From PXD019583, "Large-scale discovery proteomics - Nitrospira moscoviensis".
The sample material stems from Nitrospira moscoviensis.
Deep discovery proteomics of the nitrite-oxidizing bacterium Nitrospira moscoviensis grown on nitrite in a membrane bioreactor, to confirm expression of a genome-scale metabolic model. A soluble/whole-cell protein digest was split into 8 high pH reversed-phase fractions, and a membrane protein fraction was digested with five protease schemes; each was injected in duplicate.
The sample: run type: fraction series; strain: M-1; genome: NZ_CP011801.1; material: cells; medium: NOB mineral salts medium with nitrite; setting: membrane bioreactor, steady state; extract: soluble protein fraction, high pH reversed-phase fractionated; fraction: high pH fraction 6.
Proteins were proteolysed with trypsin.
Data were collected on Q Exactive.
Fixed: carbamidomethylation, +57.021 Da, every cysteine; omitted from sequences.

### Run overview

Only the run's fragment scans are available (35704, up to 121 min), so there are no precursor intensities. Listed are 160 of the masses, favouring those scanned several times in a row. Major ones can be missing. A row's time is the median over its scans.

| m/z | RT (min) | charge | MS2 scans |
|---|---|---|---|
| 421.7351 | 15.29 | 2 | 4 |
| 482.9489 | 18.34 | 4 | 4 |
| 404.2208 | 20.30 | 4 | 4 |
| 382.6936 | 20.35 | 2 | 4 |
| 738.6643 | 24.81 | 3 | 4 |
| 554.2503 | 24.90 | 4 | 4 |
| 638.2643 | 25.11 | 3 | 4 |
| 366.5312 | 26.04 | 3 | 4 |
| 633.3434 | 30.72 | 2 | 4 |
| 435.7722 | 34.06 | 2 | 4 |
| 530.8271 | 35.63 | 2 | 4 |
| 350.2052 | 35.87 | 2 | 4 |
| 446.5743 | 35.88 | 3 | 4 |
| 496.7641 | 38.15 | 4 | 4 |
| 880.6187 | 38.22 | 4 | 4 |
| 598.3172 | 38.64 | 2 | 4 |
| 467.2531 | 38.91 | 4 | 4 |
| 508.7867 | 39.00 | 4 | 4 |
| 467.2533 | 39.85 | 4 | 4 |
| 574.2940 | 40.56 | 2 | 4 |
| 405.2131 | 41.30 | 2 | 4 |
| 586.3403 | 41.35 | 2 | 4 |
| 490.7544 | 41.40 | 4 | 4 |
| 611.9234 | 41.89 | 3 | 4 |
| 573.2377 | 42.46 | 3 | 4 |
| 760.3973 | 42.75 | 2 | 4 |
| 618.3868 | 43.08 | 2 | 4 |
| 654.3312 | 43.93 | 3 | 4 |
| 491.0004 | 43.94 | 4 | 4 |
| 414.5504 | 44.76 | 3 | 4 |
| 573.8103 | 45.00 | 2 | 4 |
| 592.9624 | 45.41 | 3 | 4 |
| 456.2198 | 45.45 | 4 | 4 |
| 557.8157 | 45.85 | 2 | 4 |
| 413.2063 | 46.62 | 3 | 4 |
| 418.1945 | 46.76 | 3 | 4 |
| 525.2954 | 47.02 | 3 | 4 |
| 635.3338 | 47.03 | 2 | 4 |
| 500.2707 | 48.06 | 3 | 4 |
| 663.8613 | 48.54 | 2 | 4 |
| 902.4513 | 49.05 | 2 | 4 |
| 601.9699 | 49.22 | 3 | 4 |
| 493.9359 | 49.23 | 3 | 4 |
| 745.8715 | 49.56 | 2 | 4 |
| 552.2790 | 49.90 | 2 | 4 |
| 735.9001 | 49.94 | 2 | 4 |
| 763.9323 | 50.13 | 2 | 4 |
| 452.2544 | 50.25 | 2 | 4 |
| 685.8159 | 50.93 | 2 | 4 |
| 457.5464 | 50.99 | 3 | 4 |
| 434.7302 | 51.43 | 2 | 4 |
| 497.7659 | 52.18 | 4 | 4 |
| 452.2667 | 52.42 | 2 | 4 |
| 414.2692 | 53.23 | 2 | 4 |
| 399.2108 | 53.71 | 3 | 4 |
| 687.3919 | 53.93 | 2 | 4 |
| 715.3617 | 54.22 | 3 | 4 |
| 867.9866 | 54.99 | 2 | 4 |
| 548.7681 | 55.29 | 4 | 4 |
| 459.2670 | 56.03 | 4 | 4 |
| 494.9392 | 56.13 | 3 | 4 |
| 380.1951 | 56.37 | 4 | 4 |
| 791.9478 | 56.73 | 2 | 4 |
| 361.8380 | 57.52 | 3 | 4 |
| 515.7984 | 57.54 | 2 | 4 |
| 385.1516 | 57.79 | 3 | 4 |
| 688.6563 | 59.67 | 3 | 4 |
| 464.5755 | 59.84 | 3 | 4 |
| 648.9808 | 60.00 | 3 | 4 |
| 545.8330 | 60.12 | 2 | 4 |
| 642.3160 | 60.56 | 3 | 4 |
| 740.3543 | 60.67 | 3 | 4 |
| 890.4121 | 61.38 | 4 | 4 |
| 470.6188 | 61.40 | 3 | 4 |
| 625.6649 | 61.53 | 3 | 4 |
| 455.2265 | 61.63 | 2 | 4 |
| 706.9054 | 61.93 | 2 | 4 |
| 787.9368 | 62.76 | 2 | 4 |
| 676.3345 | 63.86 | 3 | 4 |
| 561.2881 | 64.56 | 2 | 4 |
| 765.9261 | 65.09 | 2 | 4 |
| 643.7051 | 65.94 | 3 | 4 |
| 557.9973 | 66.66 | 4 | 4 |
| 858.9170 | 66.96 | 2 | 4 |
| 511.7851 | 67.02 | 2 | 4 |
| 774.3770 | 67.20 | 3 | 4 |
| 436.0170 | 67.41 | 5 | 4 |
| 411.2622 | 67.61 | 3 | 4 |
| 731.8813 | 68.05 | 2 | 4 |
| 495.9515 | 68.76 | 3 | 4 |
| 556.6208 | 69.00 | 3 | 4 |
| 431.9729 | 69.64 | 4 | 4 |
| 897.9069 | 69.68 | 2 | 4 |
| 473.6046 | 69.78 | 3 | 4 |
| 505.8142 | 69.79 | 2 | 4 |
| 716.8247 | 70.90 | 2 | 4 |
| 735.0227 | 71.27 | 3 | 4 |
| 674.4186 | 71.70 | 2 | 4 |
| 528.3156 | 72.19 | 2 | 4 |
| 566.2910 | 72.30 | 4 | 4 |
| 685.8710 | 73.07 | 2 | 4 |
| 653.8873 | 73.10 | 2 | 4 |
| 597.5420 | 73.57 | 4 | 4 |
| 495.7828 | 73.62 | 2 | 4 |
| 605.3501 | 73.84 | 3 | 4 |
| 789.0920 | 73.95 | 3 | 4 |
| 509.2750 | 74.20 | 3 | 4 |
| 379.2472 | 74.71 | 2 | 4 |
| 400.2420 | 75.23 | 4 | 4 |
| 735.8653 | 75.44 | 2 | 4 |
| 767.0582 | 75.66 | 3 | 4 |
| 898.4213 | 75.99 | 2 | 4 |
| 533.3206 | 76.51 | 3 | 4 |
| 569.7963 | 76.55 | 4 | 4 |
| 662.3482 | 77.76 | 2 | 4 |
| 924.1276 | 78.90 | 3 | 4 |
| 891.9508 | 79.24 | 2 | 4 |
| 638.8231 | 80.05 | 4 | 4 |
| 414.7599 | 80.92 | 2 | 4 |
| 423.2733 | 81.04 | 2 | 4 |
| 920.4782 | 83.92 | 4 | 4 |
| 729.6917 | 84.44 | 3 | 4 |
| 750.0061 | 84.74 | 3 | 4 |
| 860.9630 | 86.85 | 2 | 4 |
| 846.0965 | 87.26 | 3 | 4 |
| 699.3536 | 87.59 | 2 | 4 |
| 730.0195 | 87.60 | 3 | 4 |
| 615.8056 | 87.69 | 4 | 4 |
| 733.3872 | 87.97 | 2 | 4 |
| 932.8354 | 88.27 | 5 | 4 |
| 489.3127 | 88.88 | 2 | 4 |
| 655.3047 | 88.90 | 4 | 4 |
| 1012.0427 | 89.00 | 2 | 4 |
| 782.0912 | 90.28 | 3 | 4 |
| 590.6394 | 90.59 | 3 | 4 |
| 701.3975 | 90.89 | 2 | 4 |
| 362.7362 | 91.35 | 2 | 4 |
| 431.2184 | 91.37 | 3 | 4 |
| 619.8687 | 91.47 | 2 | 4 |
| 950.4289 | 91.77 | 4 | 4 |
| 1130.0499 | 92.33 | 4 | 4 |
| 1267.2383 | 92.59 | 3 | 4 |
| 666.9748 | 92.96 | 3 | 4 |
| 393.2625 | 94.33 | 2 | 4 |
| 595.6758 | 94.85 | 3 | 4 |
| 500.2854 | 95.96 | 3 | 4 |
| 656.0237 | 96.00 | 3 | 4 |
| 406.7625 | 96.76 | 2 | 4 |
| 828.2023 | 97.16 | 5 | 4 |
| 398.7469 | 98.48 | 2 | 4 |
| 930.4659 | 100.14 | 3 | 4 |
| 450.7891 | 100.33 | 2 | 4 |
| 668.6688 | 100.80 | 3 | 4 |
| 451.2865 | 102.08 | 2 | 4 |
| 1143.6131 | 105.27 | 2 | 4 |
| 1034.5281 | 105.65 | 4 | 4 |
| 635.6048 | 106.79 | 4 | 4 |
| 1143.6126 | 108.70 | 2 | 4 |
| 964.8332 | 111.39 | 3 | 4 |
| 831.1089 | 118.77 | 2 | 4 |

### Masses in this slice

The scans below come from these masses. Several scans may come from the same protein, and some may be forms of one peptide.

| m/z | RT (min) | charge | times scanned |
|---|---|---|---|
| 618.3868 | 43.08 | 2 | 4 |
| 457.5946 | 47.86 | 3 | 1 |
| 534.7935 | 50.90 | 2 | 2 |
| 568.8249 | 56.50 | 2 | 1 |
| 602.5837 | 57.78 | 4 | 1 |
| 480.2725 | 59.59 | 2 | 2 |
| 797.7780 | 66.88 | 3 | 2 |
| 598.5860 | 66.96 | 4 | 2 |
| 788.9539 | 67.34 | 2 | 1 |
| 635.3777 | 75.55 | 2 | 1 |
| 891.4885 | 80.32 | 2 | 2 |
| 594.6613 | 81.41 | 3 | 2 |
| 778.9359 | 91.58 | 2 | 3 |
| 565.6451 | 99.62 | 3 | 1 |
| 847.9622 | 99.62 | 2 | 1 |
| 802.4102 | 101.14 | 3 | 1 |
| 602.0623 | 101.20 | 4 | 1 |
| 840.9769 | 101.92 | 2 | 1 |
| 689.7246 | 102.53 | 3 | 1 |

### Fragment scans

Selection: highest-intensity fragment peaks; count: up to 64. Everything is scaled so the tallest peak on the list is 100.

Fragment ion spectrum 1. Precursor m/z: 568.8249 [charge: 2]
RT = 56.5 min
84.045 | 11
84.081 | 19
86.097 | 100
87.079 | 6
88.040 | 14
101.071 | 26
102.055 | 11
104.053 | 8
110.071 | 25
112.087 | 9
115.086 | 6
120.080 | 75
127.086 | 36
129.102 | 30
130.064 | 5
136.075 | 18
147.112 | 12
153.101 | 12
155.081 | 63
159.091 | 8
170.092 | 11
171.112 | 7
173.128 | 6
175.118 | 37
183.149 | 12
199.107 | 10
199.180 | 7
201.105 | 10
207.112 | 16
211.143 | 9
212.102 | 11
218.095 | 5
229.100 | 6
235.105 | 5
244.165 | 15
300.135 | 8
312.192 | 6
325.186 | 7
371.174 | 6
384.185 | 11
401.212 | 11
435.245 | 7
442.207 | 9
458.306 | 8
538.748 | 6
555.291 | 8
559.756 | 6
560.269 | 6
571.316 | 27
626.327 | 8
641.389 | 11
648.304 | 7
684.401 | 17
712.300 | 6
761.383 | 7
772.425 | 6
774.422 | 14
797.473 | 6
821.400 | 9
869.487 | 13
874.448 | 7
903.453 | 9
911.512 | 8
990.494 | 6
Peptide: GPLPMAAALAPK
Probability correct: 0.99
Peak labels: 84.081 immonium K-NH3 | 86.097 immonium L/I | 104.053 immonium M | 127.086 a2 | 129.102 y1-H2O | 147.112 y1 | 155.081 b2 | 244.165 y2 | 300.135 internal-PMA | 371.174 internal-PMAA | 435.245 y9²⁺ | 442.207 internal-PMAAA | 555.291 internal-PMAAAL | 641.389 y7 | 772.425 y8 | 869.487 y9

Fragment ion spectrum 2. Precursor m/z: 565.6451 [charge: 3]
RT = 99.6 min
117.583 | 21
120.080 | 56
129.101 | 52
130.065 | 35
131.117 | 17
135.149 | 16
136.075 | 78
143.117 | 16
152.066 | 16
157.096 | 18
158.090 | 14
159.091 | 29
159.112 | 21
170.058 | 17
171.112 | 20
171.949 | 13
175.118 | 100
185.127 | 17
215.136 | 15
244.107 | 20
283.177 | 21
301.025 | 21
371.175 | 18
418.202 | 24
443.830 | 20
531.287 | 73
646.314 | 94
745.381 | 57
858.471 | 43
Peptide: WGLGLGPGVLVDLQDR
Probability correct: 0.90
Peak labels: 129.101 internal-GV-CO | 143.117 internal-GL-CO | 157.096 internal-GV | 158.090 y1-NH3 | 159.091 immonium W | 171.112 internal-GL | 175.118 y1 | 244.107 b2 | 418.202 y3 | 531.287 y4 | 646.314 y5 | 745.381 y6 | 858.471 y7

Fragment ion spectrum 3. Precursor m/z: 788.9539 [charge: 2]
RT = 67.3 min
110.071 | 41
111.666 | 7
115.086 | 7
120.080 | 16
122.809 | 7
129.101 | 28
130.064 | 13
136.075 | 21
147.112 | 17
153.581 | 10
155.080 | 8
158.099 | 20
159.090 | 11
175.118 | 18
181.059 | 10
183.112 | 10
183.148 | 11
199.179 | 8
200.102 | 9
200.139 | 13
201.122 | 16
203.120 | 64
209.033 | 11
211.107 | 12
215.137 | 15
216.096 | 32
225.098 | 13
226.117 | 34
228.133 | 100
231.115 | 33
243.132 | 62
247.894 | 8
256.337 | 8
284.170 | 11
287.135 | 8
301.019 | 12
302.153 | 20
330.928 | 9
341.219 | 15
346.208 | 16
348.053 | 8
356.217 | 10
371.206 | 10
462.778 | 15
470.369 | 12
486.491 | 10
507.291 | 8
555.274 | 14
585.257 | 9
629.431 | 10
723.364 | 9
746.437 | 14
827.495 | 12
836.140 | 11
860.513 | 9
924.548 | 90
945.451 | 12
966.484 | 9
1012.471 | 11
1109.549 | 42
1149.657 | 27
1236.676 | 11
Peptide: LNISPQPPQLASALK
Probability correct: 0.90
Peak labels: 129.101 y1-H2O | 147.112 y1 | 200.139 a2 | 211.107 b2-NH3 | 228.133 b2 | 341.219 b3 | 462.778 y9²⁺ | 507.291 b5-H2O | 827.495 y8 | 924.548 y9 | 1149.657 y11 | 1236.676 y12

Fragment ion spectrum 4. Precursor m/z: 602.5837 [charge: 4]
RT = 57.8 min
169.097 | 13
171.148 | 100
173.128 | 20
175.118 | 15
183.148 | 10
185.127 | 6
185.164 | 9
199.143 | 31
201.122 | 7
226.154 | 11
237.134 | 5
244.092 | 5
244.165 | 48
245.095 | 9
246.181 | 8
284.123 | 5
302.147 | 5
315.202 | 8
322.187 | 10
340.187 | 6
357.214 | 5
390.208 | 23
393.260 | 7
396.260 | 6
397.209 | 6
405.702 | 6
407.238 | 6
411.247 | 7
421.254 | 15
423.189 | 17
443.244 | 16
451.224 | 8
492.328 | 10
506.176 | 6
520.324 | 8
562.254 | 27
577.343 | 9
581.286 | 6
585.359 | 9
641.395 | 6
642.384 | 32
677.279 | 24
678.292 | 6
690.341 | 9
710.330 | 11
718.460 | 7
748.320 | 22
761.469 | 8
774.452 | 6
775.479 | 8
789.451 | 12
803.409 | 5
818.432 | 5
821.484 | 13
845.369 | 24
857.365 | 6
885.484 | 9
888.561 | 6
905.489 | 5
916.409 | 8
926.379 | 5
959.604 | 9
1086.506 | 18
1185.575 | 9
Peptide: VVSLNEKEDIKGPLPM(ox)AAALAPK
Probability correct: 0.60
Peak labels: 171.148 a2 | 199.143 b2 | 226.154 y2-H2O | 244.165 y2 | 315.202 y3 | 357.214 internal-DIK | 396.260 internal-IKGP | 411.247 y9-CH4SO²⁺ | 443.244 y9²⁺ | 641.395 y7 | 821.484 y9-CH4SO | 885.484 y9

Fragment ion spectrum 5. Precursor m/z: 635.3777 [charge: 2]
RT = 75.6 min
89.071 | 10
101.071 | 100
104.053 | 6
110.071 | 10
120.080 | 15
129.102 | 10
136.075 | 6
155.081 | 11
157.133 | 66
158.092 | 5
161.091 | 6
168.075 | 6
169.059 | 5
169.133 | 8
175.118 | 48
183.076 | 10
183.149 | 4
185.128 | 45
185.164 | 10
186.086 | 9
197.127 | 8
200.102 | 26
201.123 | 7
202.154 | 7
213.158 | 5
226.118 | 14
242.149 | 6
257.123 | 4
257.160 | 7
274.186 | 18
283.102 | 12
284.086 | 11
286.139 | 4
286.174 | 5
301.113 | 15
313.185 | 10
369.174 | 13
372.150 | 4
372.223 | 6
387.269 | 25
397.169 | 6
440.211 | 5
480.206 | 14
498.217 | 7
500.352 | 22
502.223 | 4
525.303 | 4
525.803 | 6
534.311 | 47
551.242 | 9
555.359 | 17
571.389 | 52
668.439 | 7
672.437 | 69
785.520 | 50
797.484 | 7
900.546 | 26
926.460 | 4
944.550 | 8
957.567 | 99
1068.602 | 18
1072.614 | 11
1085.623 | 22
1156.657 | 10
Peptide: LAQGDLTALLVR
Probability correct: 0.99
Peak labels: 101.071 immonium Q | 157.133 a2 | 158.092 y1-NH3 | 175.118 y1 | 185.128 b2 | 185.164 internal-LV-CO | 186.086 internal-QG | 200.102 internal-AQ | 213.158 internal-LV | 257.123 internal-AQG | 257.160 y2-NH3 | 274.186 y2 | 286.139 internal-GDL | 286.174 internal-LTA | 301.113 internal-QGD | 313.185 b3 | 372.150 internal-AQGD | 387.269 y3 | 500.352 y4 | 534.311 y10-H2O²⁺ | 571.389 y5 | 672.437 y6 | 785.520 y7 | 900.546 y8 | 957.567 y9 | 1068.602 y10-NH3 | 1085.623 y10 | 1156.657 y11
Likely interfering peptide: VPGAFEIPLVAR/2 at m/z 634.87, with 197.127 b2 | 555.359 y5 | 668.439 y6 | 797.484 y7 | 944.550 y8 | 1072.614 y10

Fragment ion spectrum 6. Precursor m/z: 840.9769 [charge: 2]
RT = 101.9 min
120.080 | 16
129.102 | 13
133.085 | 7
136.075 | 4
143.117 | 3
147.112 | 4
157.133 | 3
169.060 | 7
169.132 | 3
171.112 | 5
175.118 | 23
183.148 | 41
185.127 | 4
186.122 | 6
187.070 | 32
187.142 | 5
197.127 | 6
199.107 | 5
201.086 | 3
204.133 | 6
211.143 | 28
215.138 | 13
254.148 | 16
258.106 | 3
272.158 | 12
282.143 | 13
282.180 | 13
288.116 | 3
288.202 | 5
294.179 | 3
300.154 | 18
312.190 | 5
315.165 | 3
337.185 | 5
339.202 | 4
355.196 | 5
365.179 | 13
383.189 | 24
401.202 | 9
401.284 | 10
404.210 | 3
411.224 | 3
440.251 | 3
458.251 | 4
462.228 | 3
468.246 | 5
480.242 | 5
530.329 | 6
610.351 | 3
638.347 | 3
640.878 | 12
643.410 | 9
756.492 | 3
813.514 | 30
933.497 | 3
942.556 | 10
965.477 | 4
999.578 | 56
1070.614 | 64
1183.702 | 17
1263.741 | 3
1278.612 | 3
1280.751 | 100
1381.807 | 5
Peptide: EGLTPLAGEGLLELIR
Probability correct: 0.99
Peak labels: 143.117 internal-GL-CO | 157.133 internal-LA-CO | 169.060 b2-H2O | 171.112 internal-GL | 175.118 y1 | 183.148 internal-PL-CO | 185.127 internal-LA | 187.070 b2 | 187.142 internal-LT-CO | 197.127 internal-LT-H2O | 199.107 internal-TP | 211.143 internal-PL | 215.138 internal-LT | 258.106 internal-AGE | 272.158 a3 | 282.143 b3-H2O | 282.180 internal-PLA | 288.202 y2 | 294.179 internal-LTP-H2O | 300.154 b3 | 312.190 internal-LTP | 339.202 internal-PLAG | 383.189 b4-H2O | 401.202 b4 | 401.284 y3 | 468.246 internal-PLAGE | 480.242 b5-H2O | 530.329 y4 | 640.878 y12²⁺ | 643.410 y5 | 756.492 y6 | 813.514 y7 | 942.556 y8 | 999.578 y9 | 1070.614 y10 | 1183.702 y11 | 1280.751 y12 | 1381.807 y13

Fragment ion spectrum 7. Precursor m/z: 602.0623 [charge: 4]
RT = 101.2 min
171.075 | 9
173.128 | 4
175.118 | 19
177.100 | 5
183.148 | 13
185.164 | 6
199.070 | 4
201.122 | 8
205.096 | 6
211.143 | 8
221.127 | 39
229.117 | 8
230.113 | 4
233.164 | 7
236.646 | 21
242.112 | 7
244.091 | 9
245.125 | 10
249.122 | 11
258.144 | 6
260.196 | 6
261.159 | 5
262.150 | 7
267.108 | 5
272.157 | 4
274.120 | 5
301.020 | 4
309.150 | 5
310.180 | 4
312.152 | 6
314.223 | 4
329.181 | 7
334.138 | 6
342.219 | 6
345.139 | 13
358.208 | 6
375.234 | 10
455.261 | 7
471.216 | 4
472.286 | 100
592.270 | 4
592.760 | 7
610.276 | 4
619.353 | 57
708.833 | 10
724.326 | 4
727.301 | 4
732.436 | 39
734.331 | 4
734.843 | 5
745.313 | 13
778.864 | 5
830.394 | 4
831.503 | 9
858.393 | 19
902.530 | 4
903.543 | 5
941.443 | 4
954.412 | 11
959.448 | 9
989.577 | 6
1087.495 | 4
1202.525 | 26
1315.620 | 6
Peptide: TFTEHEITQDLTSAVLFPLSR
Probability correct: 0.99
Peak labels: 173.128 internal-LS-CO | 175.118 y1 | 183.148 internal-PL-CO | 201.122 internal-LS | 211.143 internal-PL | 221.127 a2 | 229.117 internal-DL | 230.113 internal-TQ | 233.164 internal-LF-CO | 236.646 y4²⁺ | 244.091 internal-QD | 245.125 y2-NH3 | 249.122 b2 | 258.144 internal-SAV | 261.159 internal-LF | 262.150 y2 | 267.108 internal-EH | 310.180 y5²⁺ | 345.139 internal-TQD | 358.208 y3-NH3 | 375.234 y3 | 455.261 y4-NH3 | 471.216 b8-H2O²⁺ | 472.286 y4 | 592.760 b10-H2O²⁺ | 619.353 y5 | 708.833 b12²⁺ | 727.301 b6-H2O | 732.436 y6 | 745.313 b6 | 778.864 b14-H2O²⁺ | 830.394 a7 | 831.503 y7 | 858.393 b7 | 902.530 y8 | 941.443 b8-H2O | 959.448 b8 | 989.577 y9 | 1087.495 b9 | 1202.525 b10 | 1315.620 b11

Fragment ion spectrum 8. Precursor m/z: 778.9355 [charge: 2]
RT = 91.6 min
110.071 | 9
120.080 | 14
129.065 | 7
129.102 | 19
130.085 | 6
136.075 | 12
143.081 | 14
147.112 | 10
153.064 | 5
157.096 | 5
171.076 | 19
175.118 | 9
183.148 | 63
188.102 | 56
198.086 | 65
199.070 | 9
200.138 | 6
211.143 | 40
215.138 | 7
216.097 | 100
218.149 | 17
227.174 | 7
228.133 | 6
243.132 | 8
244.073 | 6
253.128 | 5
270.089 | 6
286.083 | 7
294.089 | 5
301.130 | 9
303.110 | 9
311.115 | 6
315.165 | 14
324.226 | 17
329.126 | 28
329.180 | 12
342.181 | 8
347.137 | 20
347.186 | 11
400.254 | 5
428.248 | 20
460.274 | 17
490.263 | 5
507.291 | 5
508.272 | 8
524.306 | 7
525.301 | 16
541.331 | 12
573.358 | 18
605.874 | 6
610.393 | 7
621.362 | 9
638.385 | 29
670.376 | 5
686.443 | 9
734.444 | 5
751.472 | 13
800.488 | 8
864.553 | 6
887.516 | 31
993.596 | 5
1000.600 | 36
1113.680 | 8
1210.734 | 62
Peptide: NTMPILSNILLEAK
Probability correct: 0.99
Peak labels: 129.102 y1-H2O | 130.085 y1-NH3 | 147.112 y1 | 183.148 internal-PI-CO | 188.102 a2 | 198.086 b2-H2O | 199.070 b2-NH3 | 200.138 y2-H2O | 211.143 internal-PI | 215.138 internal-LE-CO | 216.097 b2 | 218.149 y2 | 227.174 internal-IL | 228.133 internal-NI | 243.132 internal-LE | 315.165 internal-LSN | 324.226 internal-PIL | 329.126 b3-H2O | 329.180 y3-H2O | 342.181 internal-MPI | 347.137 b3 | 428.248 internal-ILSN | 460.274 y4 | 525.301 internal-PILSN | 573.358 y5 | 605.874 y11²⁺ | 638.385 internal-PILSNI | 686.443 y6 | 800.488 y7 | 887.516 y8 | 1000.600 y9 | 1113.680 y10 | 1210.734 y11

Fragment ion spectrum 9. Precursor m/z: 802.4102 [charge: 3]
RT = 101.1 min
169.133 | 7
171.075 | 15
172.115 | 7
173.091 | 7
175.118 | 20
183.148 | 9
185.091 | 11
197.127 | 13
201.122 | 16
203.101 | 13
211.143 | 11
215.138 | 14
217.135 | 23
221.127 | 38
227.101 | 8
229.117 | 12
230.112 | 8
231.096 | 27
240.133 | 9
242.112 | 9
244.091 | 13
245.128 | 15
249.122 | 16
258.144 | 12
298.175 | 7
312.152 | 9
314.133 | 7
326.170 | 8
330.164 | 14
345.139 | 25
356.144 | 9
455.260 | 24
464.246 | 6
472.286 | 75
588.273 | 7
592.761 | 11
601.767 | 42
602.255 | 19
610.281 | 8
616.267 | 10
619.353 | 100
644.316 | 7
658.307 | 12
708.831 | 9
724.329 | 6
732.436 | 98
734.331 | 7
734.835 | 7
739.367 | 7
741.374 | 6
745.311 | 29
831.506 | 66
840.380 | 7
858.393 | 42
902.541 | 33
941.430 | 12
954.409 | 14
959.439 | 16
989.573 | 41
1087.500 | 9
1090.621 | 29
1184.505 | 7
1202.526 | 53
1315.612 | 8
The same neutral mass as scan 7, at another charge and at about the same time. Shared peaks include that scan's b12²⁺, y1, y4, y5, y6, y7, y8 and y9.
Peptide: TFTEHEITQDLTSAVLFPLSR
Probability correct: 0.99
Peak labels: 175.118 y1 | 183.148 internal-PL-CO | 197.127 internal-IT-H2O | 201.122 internal-LS | 203.101 internal-TE-CO | 211.143 internal-PL | 215.138 internal-IT | 221.127 a2 | 229.117 internal-DL | 230.112 internal-TQ | 231.096 internal-TE | 240.133 internal-SAV-H2O | 244.091 internal-QD | 245.128 internal-FP | 249.122 b2 | 258.144 internal-SAV | 298.175 internal-PLS | 312.152 internal-DLT-H2O | 330.164 internal-DLT | 345.139 internal-TQD | 455.260 y4-NH3 | 472.286 y4 | 588.273 a5 | 592.761 b10-H2O²⁺ | 601.767 b10²⁺ | 616.267 b5 | 619.353 y5 | 658.307 b11²⁺ | 708.831 b12²⁺ | 732.436 y6 | 745.311 b6 | 831.506 y7 | 840.380 b7-H2O | 858.393 b7 | 902.541 y8 | 941.430 b8-H2O | 959.439 b8 | 989.573 y9 | 1087.500 b9 | 1090.621 y10 | 1184.505 b10-H2O | 1202.526 b10 | 1315.612 b11

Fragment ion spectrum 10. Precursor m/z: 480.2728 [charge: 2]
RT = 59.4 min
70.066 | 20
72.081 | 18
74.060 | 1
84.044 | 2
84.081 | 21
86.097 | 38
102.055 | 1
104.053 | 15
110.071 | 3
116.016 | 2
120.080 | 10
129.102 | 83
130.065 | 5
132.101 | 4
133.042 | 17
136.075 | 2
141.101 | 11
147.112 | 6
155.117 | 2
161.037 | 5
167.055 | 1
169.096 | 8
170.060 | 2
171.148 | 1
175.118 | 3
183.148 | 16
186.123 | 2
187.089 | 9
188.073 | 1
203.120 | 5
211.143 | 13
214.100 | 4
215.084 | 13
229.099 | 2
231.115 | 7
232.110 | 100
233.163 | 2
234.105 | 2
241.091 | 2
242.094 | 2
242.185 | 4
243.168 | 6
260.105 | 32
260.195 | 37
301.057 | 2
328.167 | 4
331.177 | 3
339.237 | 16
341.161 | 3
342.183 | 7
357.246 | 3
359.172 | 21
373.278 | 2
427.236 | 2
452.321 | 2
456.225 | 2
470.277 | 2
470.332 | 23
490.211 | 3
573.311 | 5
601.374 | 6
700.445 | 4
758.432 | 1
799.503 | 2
Peptide: CVVMPIKI
Probability correct: 0.99
Peak labels: 70.066 immonium P | 72.081 immonium V | 84.081 immonium K-NH3 | 86.097 immonium L/I | 104.053 immonium M | 132.101 y1 | 133.042 a1 | 183.148 internal-PI-CO | 203.120 internal-VM-CO | 211.143 internal-PI | 229.099 internal-MP | 231.115 internal-VM | 232.110 a2 | 242.094 b2-H2O | 242.185 y2-H2O | 243.168 y2-NH3 | 260.105 b2 | 260.195 y2 | 328.167 internal-VMP | 331.177 a3 | 339.237 internal-PIK | 341.161 b3-H2O | 342.183 internal-MPI | 359.172 b3 | 373.278 y3 | 427.236 internal-VVMP | 452.321 y4-H2O | 470.277 internal-MPIK | 470.332 y4 | 490.211 b4 | 601.374 y5 | 700.445 y6 | 799.503 y7

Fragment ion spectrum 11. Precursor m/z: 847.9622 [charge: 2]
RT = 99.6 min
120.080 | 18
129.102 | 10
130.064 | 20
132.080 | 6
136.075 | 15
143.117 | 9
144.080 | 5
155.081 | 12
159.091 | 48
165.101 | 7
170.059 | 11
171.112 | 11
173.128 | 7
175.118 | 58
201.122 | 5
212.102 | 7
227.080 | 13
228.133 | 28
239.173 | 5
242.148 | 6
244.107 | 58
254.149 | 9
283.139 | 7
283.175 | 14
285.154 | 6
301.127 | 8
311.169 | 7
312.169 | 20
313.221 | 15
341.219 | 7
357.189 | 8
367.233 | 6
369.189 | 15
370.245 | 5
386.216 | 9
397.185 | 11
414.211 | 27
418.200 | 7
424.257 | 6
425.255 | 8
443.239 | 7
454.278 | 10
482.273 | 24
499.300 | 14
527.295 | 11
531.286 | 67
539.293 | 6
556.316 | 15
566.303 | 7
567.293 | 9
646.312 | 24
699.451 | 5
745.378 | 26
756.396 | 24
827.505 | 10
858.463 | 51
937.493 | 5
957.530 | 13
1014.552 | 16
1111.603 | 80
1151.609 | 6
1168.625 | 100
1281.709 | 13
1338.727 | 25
The same neutral mass as scan 2, at another charge and at about the same time. The peaks in common include scan 2's b2, y1, y3, y4, y5, y6 and y7.
Peptide: WGLGLGPGVLVDLQDR
Probability correct: 0.99
Peak labels: 143.117 internal-GL-CO | 155.081 internal-GP | 159.091 immonium W | 171.112 internal-GL | 175.118 y1 | 212.102 internal-GPG | 228.133 internal-GLG | 242.148 internal-LQ | 244.107 b2 | 254.149 internal-PGV | 311.169 internal-GPGV | 341.219 internal-GLGL | 357.189 b3 | 367.233 internal-PGVL | 386.216 a4 | 414.211 b4 | 418.200 y3 | 499.300 a5 | 527.295 b5 | 531.286 y4 | 566.303 b6-H2O | 646.312 y5 | 745.378 y6 | 858.463 y7 | 957.530 y8 | 1014.552 y9 | 1111.603 y10 | 1151.609 y11-NH3 | 1168.625 y11 | 1281.709 y12 | 1338.727 y13

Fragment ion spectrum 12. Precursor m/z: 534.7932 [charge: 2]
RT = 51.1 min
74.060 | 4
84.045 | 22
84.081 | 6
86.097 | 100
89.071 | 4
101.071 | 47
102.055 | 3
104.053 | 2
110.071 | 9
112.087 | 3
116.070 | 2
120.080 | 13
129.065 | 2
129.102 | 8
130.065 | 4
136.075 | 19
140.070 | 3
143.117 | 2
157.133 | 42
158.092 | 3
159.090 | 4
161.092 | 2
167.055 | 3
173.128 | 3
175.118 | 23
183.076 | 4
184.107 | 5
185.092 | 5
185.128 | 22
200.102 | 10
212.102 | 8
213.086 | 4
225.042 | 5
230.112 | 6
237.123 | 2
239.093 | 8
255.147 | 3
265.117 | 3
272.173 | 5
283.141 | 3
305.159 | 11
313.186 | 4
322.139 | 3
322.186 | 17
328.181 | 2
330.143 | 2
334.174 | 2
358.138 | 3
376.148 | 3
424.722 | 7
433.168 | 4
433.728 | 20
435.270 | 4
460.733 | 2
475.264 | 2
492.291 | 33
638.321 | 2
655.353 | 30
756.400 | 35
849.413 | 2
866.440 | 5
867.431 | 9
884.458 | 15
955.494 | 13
Peptide: LAQTYGIFR
Probability correct: 0.99
Peak labels: 74.060 immonium T | 84.045 immonium Q-NH3 | 86.097 immonium L/I | 101.071 immonium Q | 112.087 immonium R-NH3 | 120.080 immonium F | 136.075 immonium Y | 157.133 a2 | 158.092 y1-NH3 | 175.118 y1 | 185.128 b2 | 200.102 internal-AQ | 212.102 internal-QT-H2O | 230.112 internal-QT | 237.123 internal-TY-CO | 265.117 internal-TY | 305.159 y2-NH3 | 313.186 b3 | 322.139 internal-TYG | 322.186 y2 | 328.181 y5²⁺ | 334.174 internal-YGI | 433.728 y7-H2O²⁺ | 435.270 y3 | 475.264 y4-NH3 | 492.291 y4 | 638.321 y5-NH3 | 655.353 y5 | 756.400 y6 | 866.440 y7-H2O | 867.431 y7-NH3 | 884.458 y7 | 955.494 y8

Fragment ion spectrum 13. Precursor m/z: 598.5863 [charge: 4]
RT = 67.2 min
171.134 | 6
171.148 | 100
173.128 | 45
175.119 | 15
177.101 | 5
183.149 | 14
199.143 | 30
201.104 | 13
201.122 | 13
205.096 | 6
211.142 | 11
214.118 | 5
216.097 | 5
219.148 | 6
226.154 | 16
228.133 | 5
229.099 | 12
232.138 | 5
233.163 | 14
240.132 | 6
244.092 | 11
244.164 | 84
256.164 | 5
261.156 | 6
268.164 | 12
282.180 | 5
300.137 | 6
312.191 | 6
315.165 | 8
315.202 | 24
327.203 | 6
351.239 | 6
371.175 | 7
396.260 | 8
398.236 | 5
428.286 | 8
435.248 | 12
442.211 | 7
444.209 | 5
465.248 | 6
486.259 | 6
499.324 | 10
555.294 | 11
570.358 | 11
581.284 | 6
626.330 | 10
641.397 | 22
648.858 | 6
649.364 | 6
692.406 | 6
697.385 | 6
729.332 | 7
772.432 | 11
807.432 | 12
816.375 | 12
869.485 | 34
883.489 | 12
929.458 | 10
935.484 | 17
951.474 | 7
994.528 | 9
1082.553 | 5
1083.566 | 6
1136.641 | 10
Against scan 1, the neutral mass is about 1254.68 Da heavier. Recurring here: that scan's y2, y7, y8, y9 and y9²⁺.
Peptide: VVSLNEKEDIKGPLPMAAALAPK
Probability correct: 0.90
Peak labels: 171.148 a2 | 173.128 internal-SL-CO | 183.149 internal-PL-CO | 199.143 b2 | 201.104 internal-PM-CO | 201.122 internal-SL | 211.142 internal-PL | 214.118 internal-AAA | 216.097 internal-NE-CO | 226.154 y2-H2O | 228.133 internal-LN | 229.099 internal-PM | 244.092 internal-NE | 244.164 y2 | 256.164 internal-AAL | 268.164 b3-H2O | 282.180 internal-LAP | 300.137 internal-PMA | 315.165 internal-SLN | 315.202 y3 | 327.203 internal-AAAL | 371.175 internal-PMAA | 396.260 internal-IKGP | 428.286 y4 | 435.248 y9²⁺ | 442.211 internal-PMAAA | 444.209 internal-SLNE | 499.324 y5 | 555.294 b10-H2O²⁺ | 570.358 y6 | 641.397 y7 | 772.432 y8 | 869.485 y9 | 1136.641 y12

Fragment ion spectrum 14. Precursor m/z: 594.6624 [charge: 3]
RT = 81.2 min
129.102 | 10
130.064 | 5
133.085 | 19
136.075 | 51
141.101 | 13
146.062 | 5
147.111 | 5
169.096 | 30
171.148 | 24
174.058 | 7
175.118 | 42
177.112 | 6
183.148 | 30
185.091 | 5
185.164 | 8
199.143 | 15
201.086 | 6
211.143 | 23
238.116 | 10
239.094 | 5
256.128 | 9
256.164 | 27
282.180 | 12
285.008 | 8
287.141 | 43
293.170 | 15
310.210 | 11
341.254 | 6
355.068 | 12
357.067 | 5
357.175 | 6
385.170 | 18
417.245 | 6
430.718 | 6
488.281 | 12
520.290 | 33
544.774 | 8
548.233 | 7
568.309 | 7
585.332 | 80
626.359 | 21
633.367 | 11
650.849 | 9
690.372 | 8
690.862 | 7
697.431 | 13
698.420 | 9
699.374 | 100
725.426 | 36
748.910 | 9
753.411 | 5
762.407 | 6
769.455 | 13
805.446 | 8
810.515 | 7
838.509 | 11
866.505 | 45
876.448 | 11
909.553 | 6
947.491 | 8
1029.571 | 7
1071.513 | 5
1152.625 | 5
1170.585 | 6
Peptide: VVGLPSAEYPALPAIER
Probability correct: 0.99
Peak labels: 136.075 immonium Y | 171.148 a2 | 175.118 y1 | 199.143 b2 | 238.116 internal-PSA-H2O | 256.128 internal-PSA | 256.164 b3 | 282.180 internal-PAL | 293.170 y5²⁺ | 385.170 internal-PSAE | 417.245 y3 | 488.281 y4 | 548.233 internal-PSAEY | 568.309 y5-NH3 | 585.332 y5 | 698.420 y6 | 753.411 b8 | 769.455 y7 | 866.505 y8 | 1029.571 y9

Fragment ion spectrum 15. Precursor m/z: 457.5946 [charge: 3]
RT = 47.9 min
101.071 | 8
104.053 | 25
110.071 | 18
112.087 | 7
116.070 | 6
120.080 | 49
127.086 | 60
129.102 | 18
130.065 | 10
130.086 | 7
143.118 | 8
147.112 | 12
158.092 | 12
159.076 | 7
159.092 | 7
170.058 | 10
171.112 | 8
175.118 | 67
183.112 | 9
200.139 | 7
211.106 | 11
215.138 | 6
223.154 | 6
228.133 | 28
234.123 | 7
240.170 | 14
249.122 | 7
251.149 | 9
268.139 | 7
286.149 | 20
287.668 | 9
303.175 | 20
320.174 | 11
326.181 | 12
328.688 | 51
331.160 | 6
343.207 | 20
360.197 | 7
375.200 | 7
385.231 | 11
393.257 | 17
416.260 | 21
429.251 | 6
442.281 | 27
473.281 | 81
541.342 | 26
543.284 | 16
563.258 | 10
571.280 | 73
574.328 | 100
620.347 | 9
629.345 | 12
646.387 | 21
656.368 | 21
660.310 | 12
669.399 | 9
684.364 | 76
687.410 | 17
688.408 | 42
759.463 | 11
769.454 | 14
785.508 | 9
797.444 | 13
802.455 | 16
Peptide: IGRDELLTGLQR
Probability correct: 0.99
Peak labels: 101.071 immonium Q | 112.087 immonium R-NH3 | 143.118 a2 | 158.092 y1-NH3 | 159.076 internal-TG | 171.112 b2 | 175.118 y1 | 215.138 internal-LT | 287.668 y5²⁺ | 303.175 y2 | 416.260 y3 | 473.281 y4 | 543.284 a5 | 571.280 b5 | 574.328 y5 | 620.347 y11-H2O²⁺ | 629.345 y11²⁺ | 656.368 a6 | 669.399 y6-H2O | 684.364 b6 | 687.410 y6 | 769.454 a7 | 797.444 b7

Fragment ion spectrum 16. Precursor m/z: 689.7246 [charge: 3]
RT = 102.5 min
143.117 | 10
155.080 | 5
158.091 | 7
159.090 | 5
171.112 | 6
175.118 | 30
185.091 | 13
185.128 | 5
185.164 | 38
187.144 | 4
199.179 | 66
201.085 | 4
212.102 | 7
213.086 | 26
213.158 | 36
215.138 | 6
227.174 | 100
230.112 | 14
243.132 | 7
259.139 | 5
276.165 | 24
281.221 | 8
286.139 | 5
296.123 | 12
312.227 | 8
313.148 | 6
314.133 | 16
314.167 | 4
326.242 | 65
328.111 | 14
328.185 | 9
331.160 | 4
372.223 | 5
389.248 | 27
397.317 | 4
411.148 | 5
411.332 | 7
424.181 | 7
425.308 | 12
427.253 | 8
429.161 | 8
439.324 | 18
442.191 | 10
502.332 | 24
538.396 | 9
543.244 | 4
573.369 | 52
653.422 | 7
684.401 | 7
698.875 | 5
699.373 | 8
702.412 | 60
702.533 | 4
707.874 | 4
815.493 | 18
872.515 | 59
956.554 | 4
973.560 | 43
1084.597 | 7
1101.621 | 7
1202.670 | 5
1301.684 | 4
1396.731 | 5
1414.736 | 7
Peptide: LLVLVDPDTQTGLEALLTR
Probability correct: 0.99
Peak labels: 143.117 internal-GL-CO | 158.091 y1-NH3 | 171.112 internal-GL | 175.118 y1 | 185.091 internal-DP-CO | 185.128 internal-AL | 185.164 internal-LV-CO | 187.144 internal-LT-CO | 199.179 a2 | 201.085 internal-EA | 212.102 internal-TQ-H2O | 213.086 internal-DP | 213.158 internal-LV | 215.138 internal-LT | 227.174 b2 | 230.112 internal-TQ | 243.132 internal-LE | 259.139 y2-NH3 | 276.165 y2 | 296.123 internal-PDT-H2O | 312.227 internal-VLV | 313.148 internal-TQT-H2O | 314.133 internal-PDT | 314.167 internal-LEA | 326.242 b3 | 328.111 internal-DPD | 328.185 internal-LVD | 331.160 internal-TQT | 372.223 y3-NH3 | 389.248 y3 | 411.332 a4 | 425.308 internal-LVLV | 427.253 internal-VLVD | 429.161 internal-DPDT | 439.324 b4 | 442.191 internal-PDTQ | 502.332 y4 | 538.396 b5 | 573.369 y5 | 653.422 b6 | 684.401 y6-H2O | 698.875 y13-H2O²⁺ | 699.373 y13-H2O²⁺+i | 702.412 y6 | 707.874 y13²⁺ | 815.493 y7 | 872.515 y8 | 973.560 y9 | 1084.597 y10-NH3 | 1101.621 y10 | 1202.670 y11 | 1396.731 y13-H2O | 1414.736 y13

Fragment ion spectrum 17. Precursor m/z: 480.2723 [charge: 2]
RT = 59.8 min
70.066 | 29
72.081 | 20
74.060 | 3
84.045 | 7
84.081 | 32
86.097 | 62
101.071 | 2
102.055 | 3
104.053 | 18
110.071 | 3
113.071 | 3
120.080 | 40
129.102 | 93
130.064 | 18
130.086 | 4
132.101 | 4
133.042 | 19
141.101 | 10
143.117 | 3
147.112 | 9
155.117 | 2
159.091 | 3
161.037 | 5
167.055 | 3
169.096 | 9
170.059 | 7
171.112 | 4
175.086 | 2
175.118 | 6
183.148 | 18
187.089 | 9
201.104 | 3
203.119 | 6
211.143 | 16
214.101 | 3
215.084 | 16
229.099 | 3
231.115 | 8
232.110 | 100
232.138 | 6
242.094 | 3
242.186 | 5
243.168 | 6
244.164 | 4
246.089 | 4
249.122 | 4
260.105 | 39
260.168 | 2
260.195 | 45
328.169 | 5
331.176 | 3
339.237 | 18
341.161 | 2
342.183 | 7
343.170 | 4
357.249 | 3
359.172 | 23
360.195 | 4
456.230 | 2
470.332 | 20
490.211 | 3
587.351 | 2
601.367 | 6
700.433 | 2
The same precursor as scan 10 and at about the same time. The peaks in common include scan 10's b2, b3, b4, y1, y2, y4, y5 and y6.
Peptide: CVVMPIKI
Probability correct: 0.99
Peak labels: 70.066 immonium P | 72.081 immonium V | 84.081 immonium K-NH3 | 86.097 immonium L/I | 104.053 immonium M | 132.101 y1 | 133.042 a1 | 183.148 internal-PI-CO | 201.104 internal-MP-CO | 203.119 internal-VM-CO | 211.143 internal-PI | 229.099 internal-MP | 231.115 internal-VM | 232.110 a2 | 242.094 b2-H2O | 242.186 y2-H2O | 243.168 y2-NH3 | 260.105 b2 | 260.195 y2 | 328.169 internal-VMP | 331.176 a3 | 339.237 internal-PIK | 341.161 b3-H2O | 342.183 internal-MPI | 359.172 b3 | 470.332 y4 | 490.211 b4 | 601.367 y5 | 700.433 y6

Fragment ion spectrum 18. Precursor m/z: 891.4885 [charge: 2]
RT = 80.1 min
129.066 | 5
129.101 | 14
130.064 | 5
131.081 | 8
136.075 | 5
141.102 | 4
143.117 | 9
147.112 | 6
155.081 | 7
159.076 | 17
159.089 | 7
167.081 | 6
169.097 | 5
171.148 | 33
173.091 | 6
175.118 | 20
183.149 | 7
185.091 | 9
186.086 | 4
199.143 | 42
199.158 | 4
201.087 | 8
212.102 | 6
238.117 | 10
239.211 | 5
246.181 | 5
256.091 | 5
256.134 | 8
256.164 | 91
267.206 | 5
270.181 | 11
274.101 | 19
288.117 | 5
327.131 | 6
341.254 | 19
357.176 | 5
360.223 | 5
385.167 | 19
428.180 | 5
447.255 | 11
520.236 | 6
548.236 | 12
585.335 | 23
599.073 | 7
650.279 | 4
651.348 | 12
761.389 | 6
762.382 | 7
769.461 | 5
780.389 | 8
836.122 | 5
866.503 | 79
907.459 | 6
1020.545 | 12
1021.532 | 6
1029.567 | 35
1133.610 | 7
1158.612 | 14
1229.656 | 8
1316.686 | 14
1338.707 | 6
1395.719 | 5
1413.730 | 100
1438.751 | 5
Same neutral mass as scan 14, at another charge. The peaks in common include scan 14's b2, b3, y1, y5, y7, y8 and y9.
Peptide: VVGLPSAEYPALPAIER
Probability correct: 0.99
Peak labels: 136.075 immonium Y | 141.102 internal-PA-CO | 167.081 internal-PS-H2O | 169.097 internal-PA | 171.148 a2 | 173.091 internal-AE-CO | 175.118 y1 | 185.091 internal-PS | 199.143 b2 | 201.087 internal-AE | 256.164 b3 | 270.181 internal-VGL | 288.117 internal-SAE | 385.167 internal-PSAE | 548.236 internal-PSAEY | 585.335 y5 | 769.461 y7 | 866.503 y8 | 1029.567 y9 | 1158.612 y10 | 1229.656 y11 | 1316.686 y12 | 1395.719 y13-H2O | 1413.730 y13
Likely interfering peptide: SADATGFLLQQGFSNVK/2 at m/z 891.95, with 147.112 y1 | 159.076 b2 | 246.181 y2 | 274.101 b3 | 360.223 y3 | 447.255 y4 | 650.279 b7 | 907.459 y8 | 1020.545 y9

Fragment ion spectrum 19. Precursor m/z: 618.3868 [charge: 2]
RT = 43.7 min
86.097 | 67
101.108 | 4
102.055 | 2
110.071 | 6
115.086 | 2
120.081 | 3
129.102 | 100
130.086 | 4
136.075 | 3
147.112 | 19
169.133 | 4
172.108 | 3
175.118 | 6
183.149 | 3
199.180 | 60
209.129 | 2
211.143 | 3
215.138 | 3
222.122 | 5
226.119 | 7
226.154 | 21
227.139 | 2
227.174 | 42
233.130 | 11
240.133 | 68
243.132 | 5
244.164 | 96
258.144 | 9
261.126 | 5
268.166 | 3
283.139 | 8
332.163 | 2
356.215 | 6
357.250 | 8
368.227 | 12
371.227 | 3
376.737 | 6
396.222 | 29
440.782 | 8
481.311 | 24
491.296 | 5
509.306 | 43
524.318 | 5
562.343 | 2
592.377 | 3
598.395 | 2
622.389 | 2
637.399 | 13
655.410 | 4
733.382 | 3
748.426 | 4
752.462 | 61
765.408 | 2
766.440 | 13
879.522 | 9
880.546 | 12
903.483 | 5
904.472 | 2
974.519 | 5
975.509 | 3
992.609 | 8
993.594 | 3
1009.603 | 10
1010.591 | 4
Peptide: LLEKPGAGLLPK
Probability correct: 0.99
Peak labels: 86.097 immonium L/I | 101.108 immonium K | 102.055 immonium E | 129.102 y1-H2O | 130.086 y1-NH3 | 147.112 y1 | 183.149 internal-LP-CO | 199.180 a2 | 211.143 internal-LP | 215.138 internal-LE-CO | 226.119 internal-PGA | 226.154 y2-H2O | 227.139 y2-NH3 | 227.174 b2 | 240.133 internal-EK-H2O | 243.132 internal-LE | 244.164 y2 | 258.144 internal-EK | 283.139 internal-PGAG | 356.215 b3 | 357.250 y3 | 368.227 y8-NH3²⁺ | 371.227 internal-LEK | 376.737 y8²⁺ | 396.222 internal-PGAGL | 440.782 y9²⁺ | 509.306 internal-PGAGLL | 598.395 y6 | 655.410 y7 | 748.426 b8-H2O | 752.462 y8 | 766.440 b8 | 879.522 b9 | 880.546 y9 | 992.609 b10 | 1009.603 y10

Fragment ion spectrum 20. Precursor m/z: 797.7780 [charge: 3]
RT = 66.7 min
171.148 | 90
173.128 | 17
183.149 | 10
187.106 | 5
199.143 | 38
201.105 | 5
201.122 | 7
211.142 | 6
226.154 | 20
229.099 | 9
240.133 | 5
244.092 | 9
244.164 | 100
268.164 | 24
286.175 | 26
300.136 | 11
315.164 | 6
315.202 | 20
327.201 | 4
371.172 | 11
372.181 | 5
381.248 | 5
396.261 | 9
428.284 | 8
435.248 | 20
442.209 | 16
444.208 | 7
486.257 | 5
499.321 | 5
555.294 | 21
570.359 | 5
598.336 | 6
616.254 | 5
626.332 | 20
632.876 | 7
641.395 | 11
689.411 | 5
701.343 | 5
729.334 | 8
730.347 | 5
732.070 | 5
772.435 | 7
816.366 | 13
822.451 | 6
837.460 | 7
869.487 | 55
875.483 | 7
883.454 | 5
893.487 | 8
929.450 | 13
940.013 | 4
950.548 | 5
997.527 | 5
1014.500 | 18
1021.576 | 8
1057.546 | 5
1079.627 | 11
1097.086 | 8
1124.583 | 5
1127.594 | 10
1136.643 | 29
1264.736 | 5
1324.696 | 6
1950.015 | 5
Same neutral mass as scan 13, in a different charge state. Recurring here: scan 13's y4, y5, y6, y7, y8, y9, y9²⁺ and y12.
Peptide: VVSLNEKEDIKGPLPMAAALAPK
Probability correct: 0.99
Peak labels: 171.148 a2 | 173.128 internal-SL-CO | 183.149 internal-PL-CO | 187.106 internal-VS | 199.143 b2 | 201.105 internal-PM-CO | 201.122 internal-SL | 211.142 internal-PL | 226.154 y2-H2O | 229.099 internal-PM | 244.092 internal-NE | 244.164 y2 | 268.164 b3-H2O | 286.175 b3 | 300.136 internal-PMA | 315.164 internal-SLN | 315.202 y3 | 327.201 internal-AAAL | 371.172 internal-PMAA | 381.248 b4-H2O | 396.261 internal-IKGP | 428.284 y4 | 435.248 y9²⁺ | 442.209 internal-PMAAA | 444.208 internal-SLNE | 486.257 internal-KEDI | 499.321 y5 | 555.294 b10-H2O²⁺ | 570.359 y6 | 632.876 y13²⁺ | 641.395 y7 | 689.411 y14²⁺ | 772.435 y8 | 869.487 y9 | 940.013 y18²⁺ | 1014.500 b9 | 1079.627 y11 | 1097.086 y21²⁺ | 1127.594 b10 | 1136.643 y12 | 1264.736 y13

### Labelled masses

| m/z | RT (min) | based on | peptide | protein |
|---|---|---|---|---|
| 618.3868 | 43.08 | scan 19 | LLEKPGAGLLPK | Uncharacterized protein (A0A0K2GHH2) |
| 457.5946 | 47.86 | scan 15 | IGRDELLTGLQR | dnaN |
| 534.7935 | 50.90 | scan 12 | LAQTYGIFR | Uncharacterized protein (A0A0K2G9R6) |
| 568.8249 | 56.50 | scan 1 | GPLPMAAALAPK | Uncharacterized protein (A0A0K2G9R6) |
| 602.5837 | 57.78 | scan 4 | VVSLNEKEDIKGPLPM(ox)AAALAPK (uncertain) | Uncharacterized protein (A0A0K2G9R6), if the peptide is right |
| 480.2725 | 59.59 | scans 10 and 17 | CVVMPIKI | dnaN |
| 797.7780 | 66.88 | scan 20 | VVSLNEKEDIKGPLPMAAALAPK | Uncharacterized protein (A0A0K2G9R6) |
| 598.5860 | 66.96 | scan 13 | VVSLNEKEDIKGPLPMAAALAPK | Uncharacterized protein (A0A0K2G9R6) |
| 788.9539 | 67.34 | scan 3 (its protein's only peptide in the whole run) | LNISPQPPQLASALK | DUF4142 domain-containing protein (A0A0K2GE46) (rests on one peptide) |
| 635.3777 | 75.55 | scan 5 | LAQGDLTALLVR | Uncharacterized protein (A0A0K2G9R6) |
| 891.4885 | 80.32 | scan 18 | VVGLPSAEYPALPAIER | dnaN |
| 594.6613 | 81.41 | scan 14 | VVGLPSAEYPALPAIER | dnaN |
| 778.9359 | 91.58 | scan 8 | NTMPILSNILLEAK | dnaN |
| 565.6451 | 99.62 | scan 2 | WGLGLGPGVLVDLQDR | Uncharacterized protein (A0A0K2G9R6) |
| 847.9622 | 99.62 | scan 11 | WGLGLGPGVLVDLQDR | Uncharacterized protein (A0A0K2G9R6) |
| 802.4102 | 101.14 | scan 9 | TFTEHEITQDLTSAVLFPLSR | Uncharacterized protein (A0A0K2G9R6) |
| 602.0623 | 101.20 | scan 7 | TFTEHEITQDLTSAVLFPLSR | Uncharacterized protein (A0A0K2G9R6) |
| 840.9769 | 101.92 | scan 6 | EGLTPLAGEGLLELIR | dnaN |
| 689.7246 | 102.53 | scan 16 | LLVLVDPDTQTGLEALLTR | Uncharacterized protein (A0A0K2G9R6) |

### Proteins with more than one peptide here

- Scans 1, 2, 5, 7, 9, 11, 12, 13, 16 and 20: 7 peptides of Uncharacterized protein (NITMOv2_1173, A0A0K2G9R6). These scans cover residues 163-171, 287-354 and 388-410 of its 507 residues. Scan 4 may belong here too.
- Scans 6, 8, 10, 14, 15, 17 and 18: 5 peptides of Beta sliding clamp (dnaN, A0A0K2G663). These scans cover residues 5-16, 25-38, 107-139 and 368-375 of its 375 residues.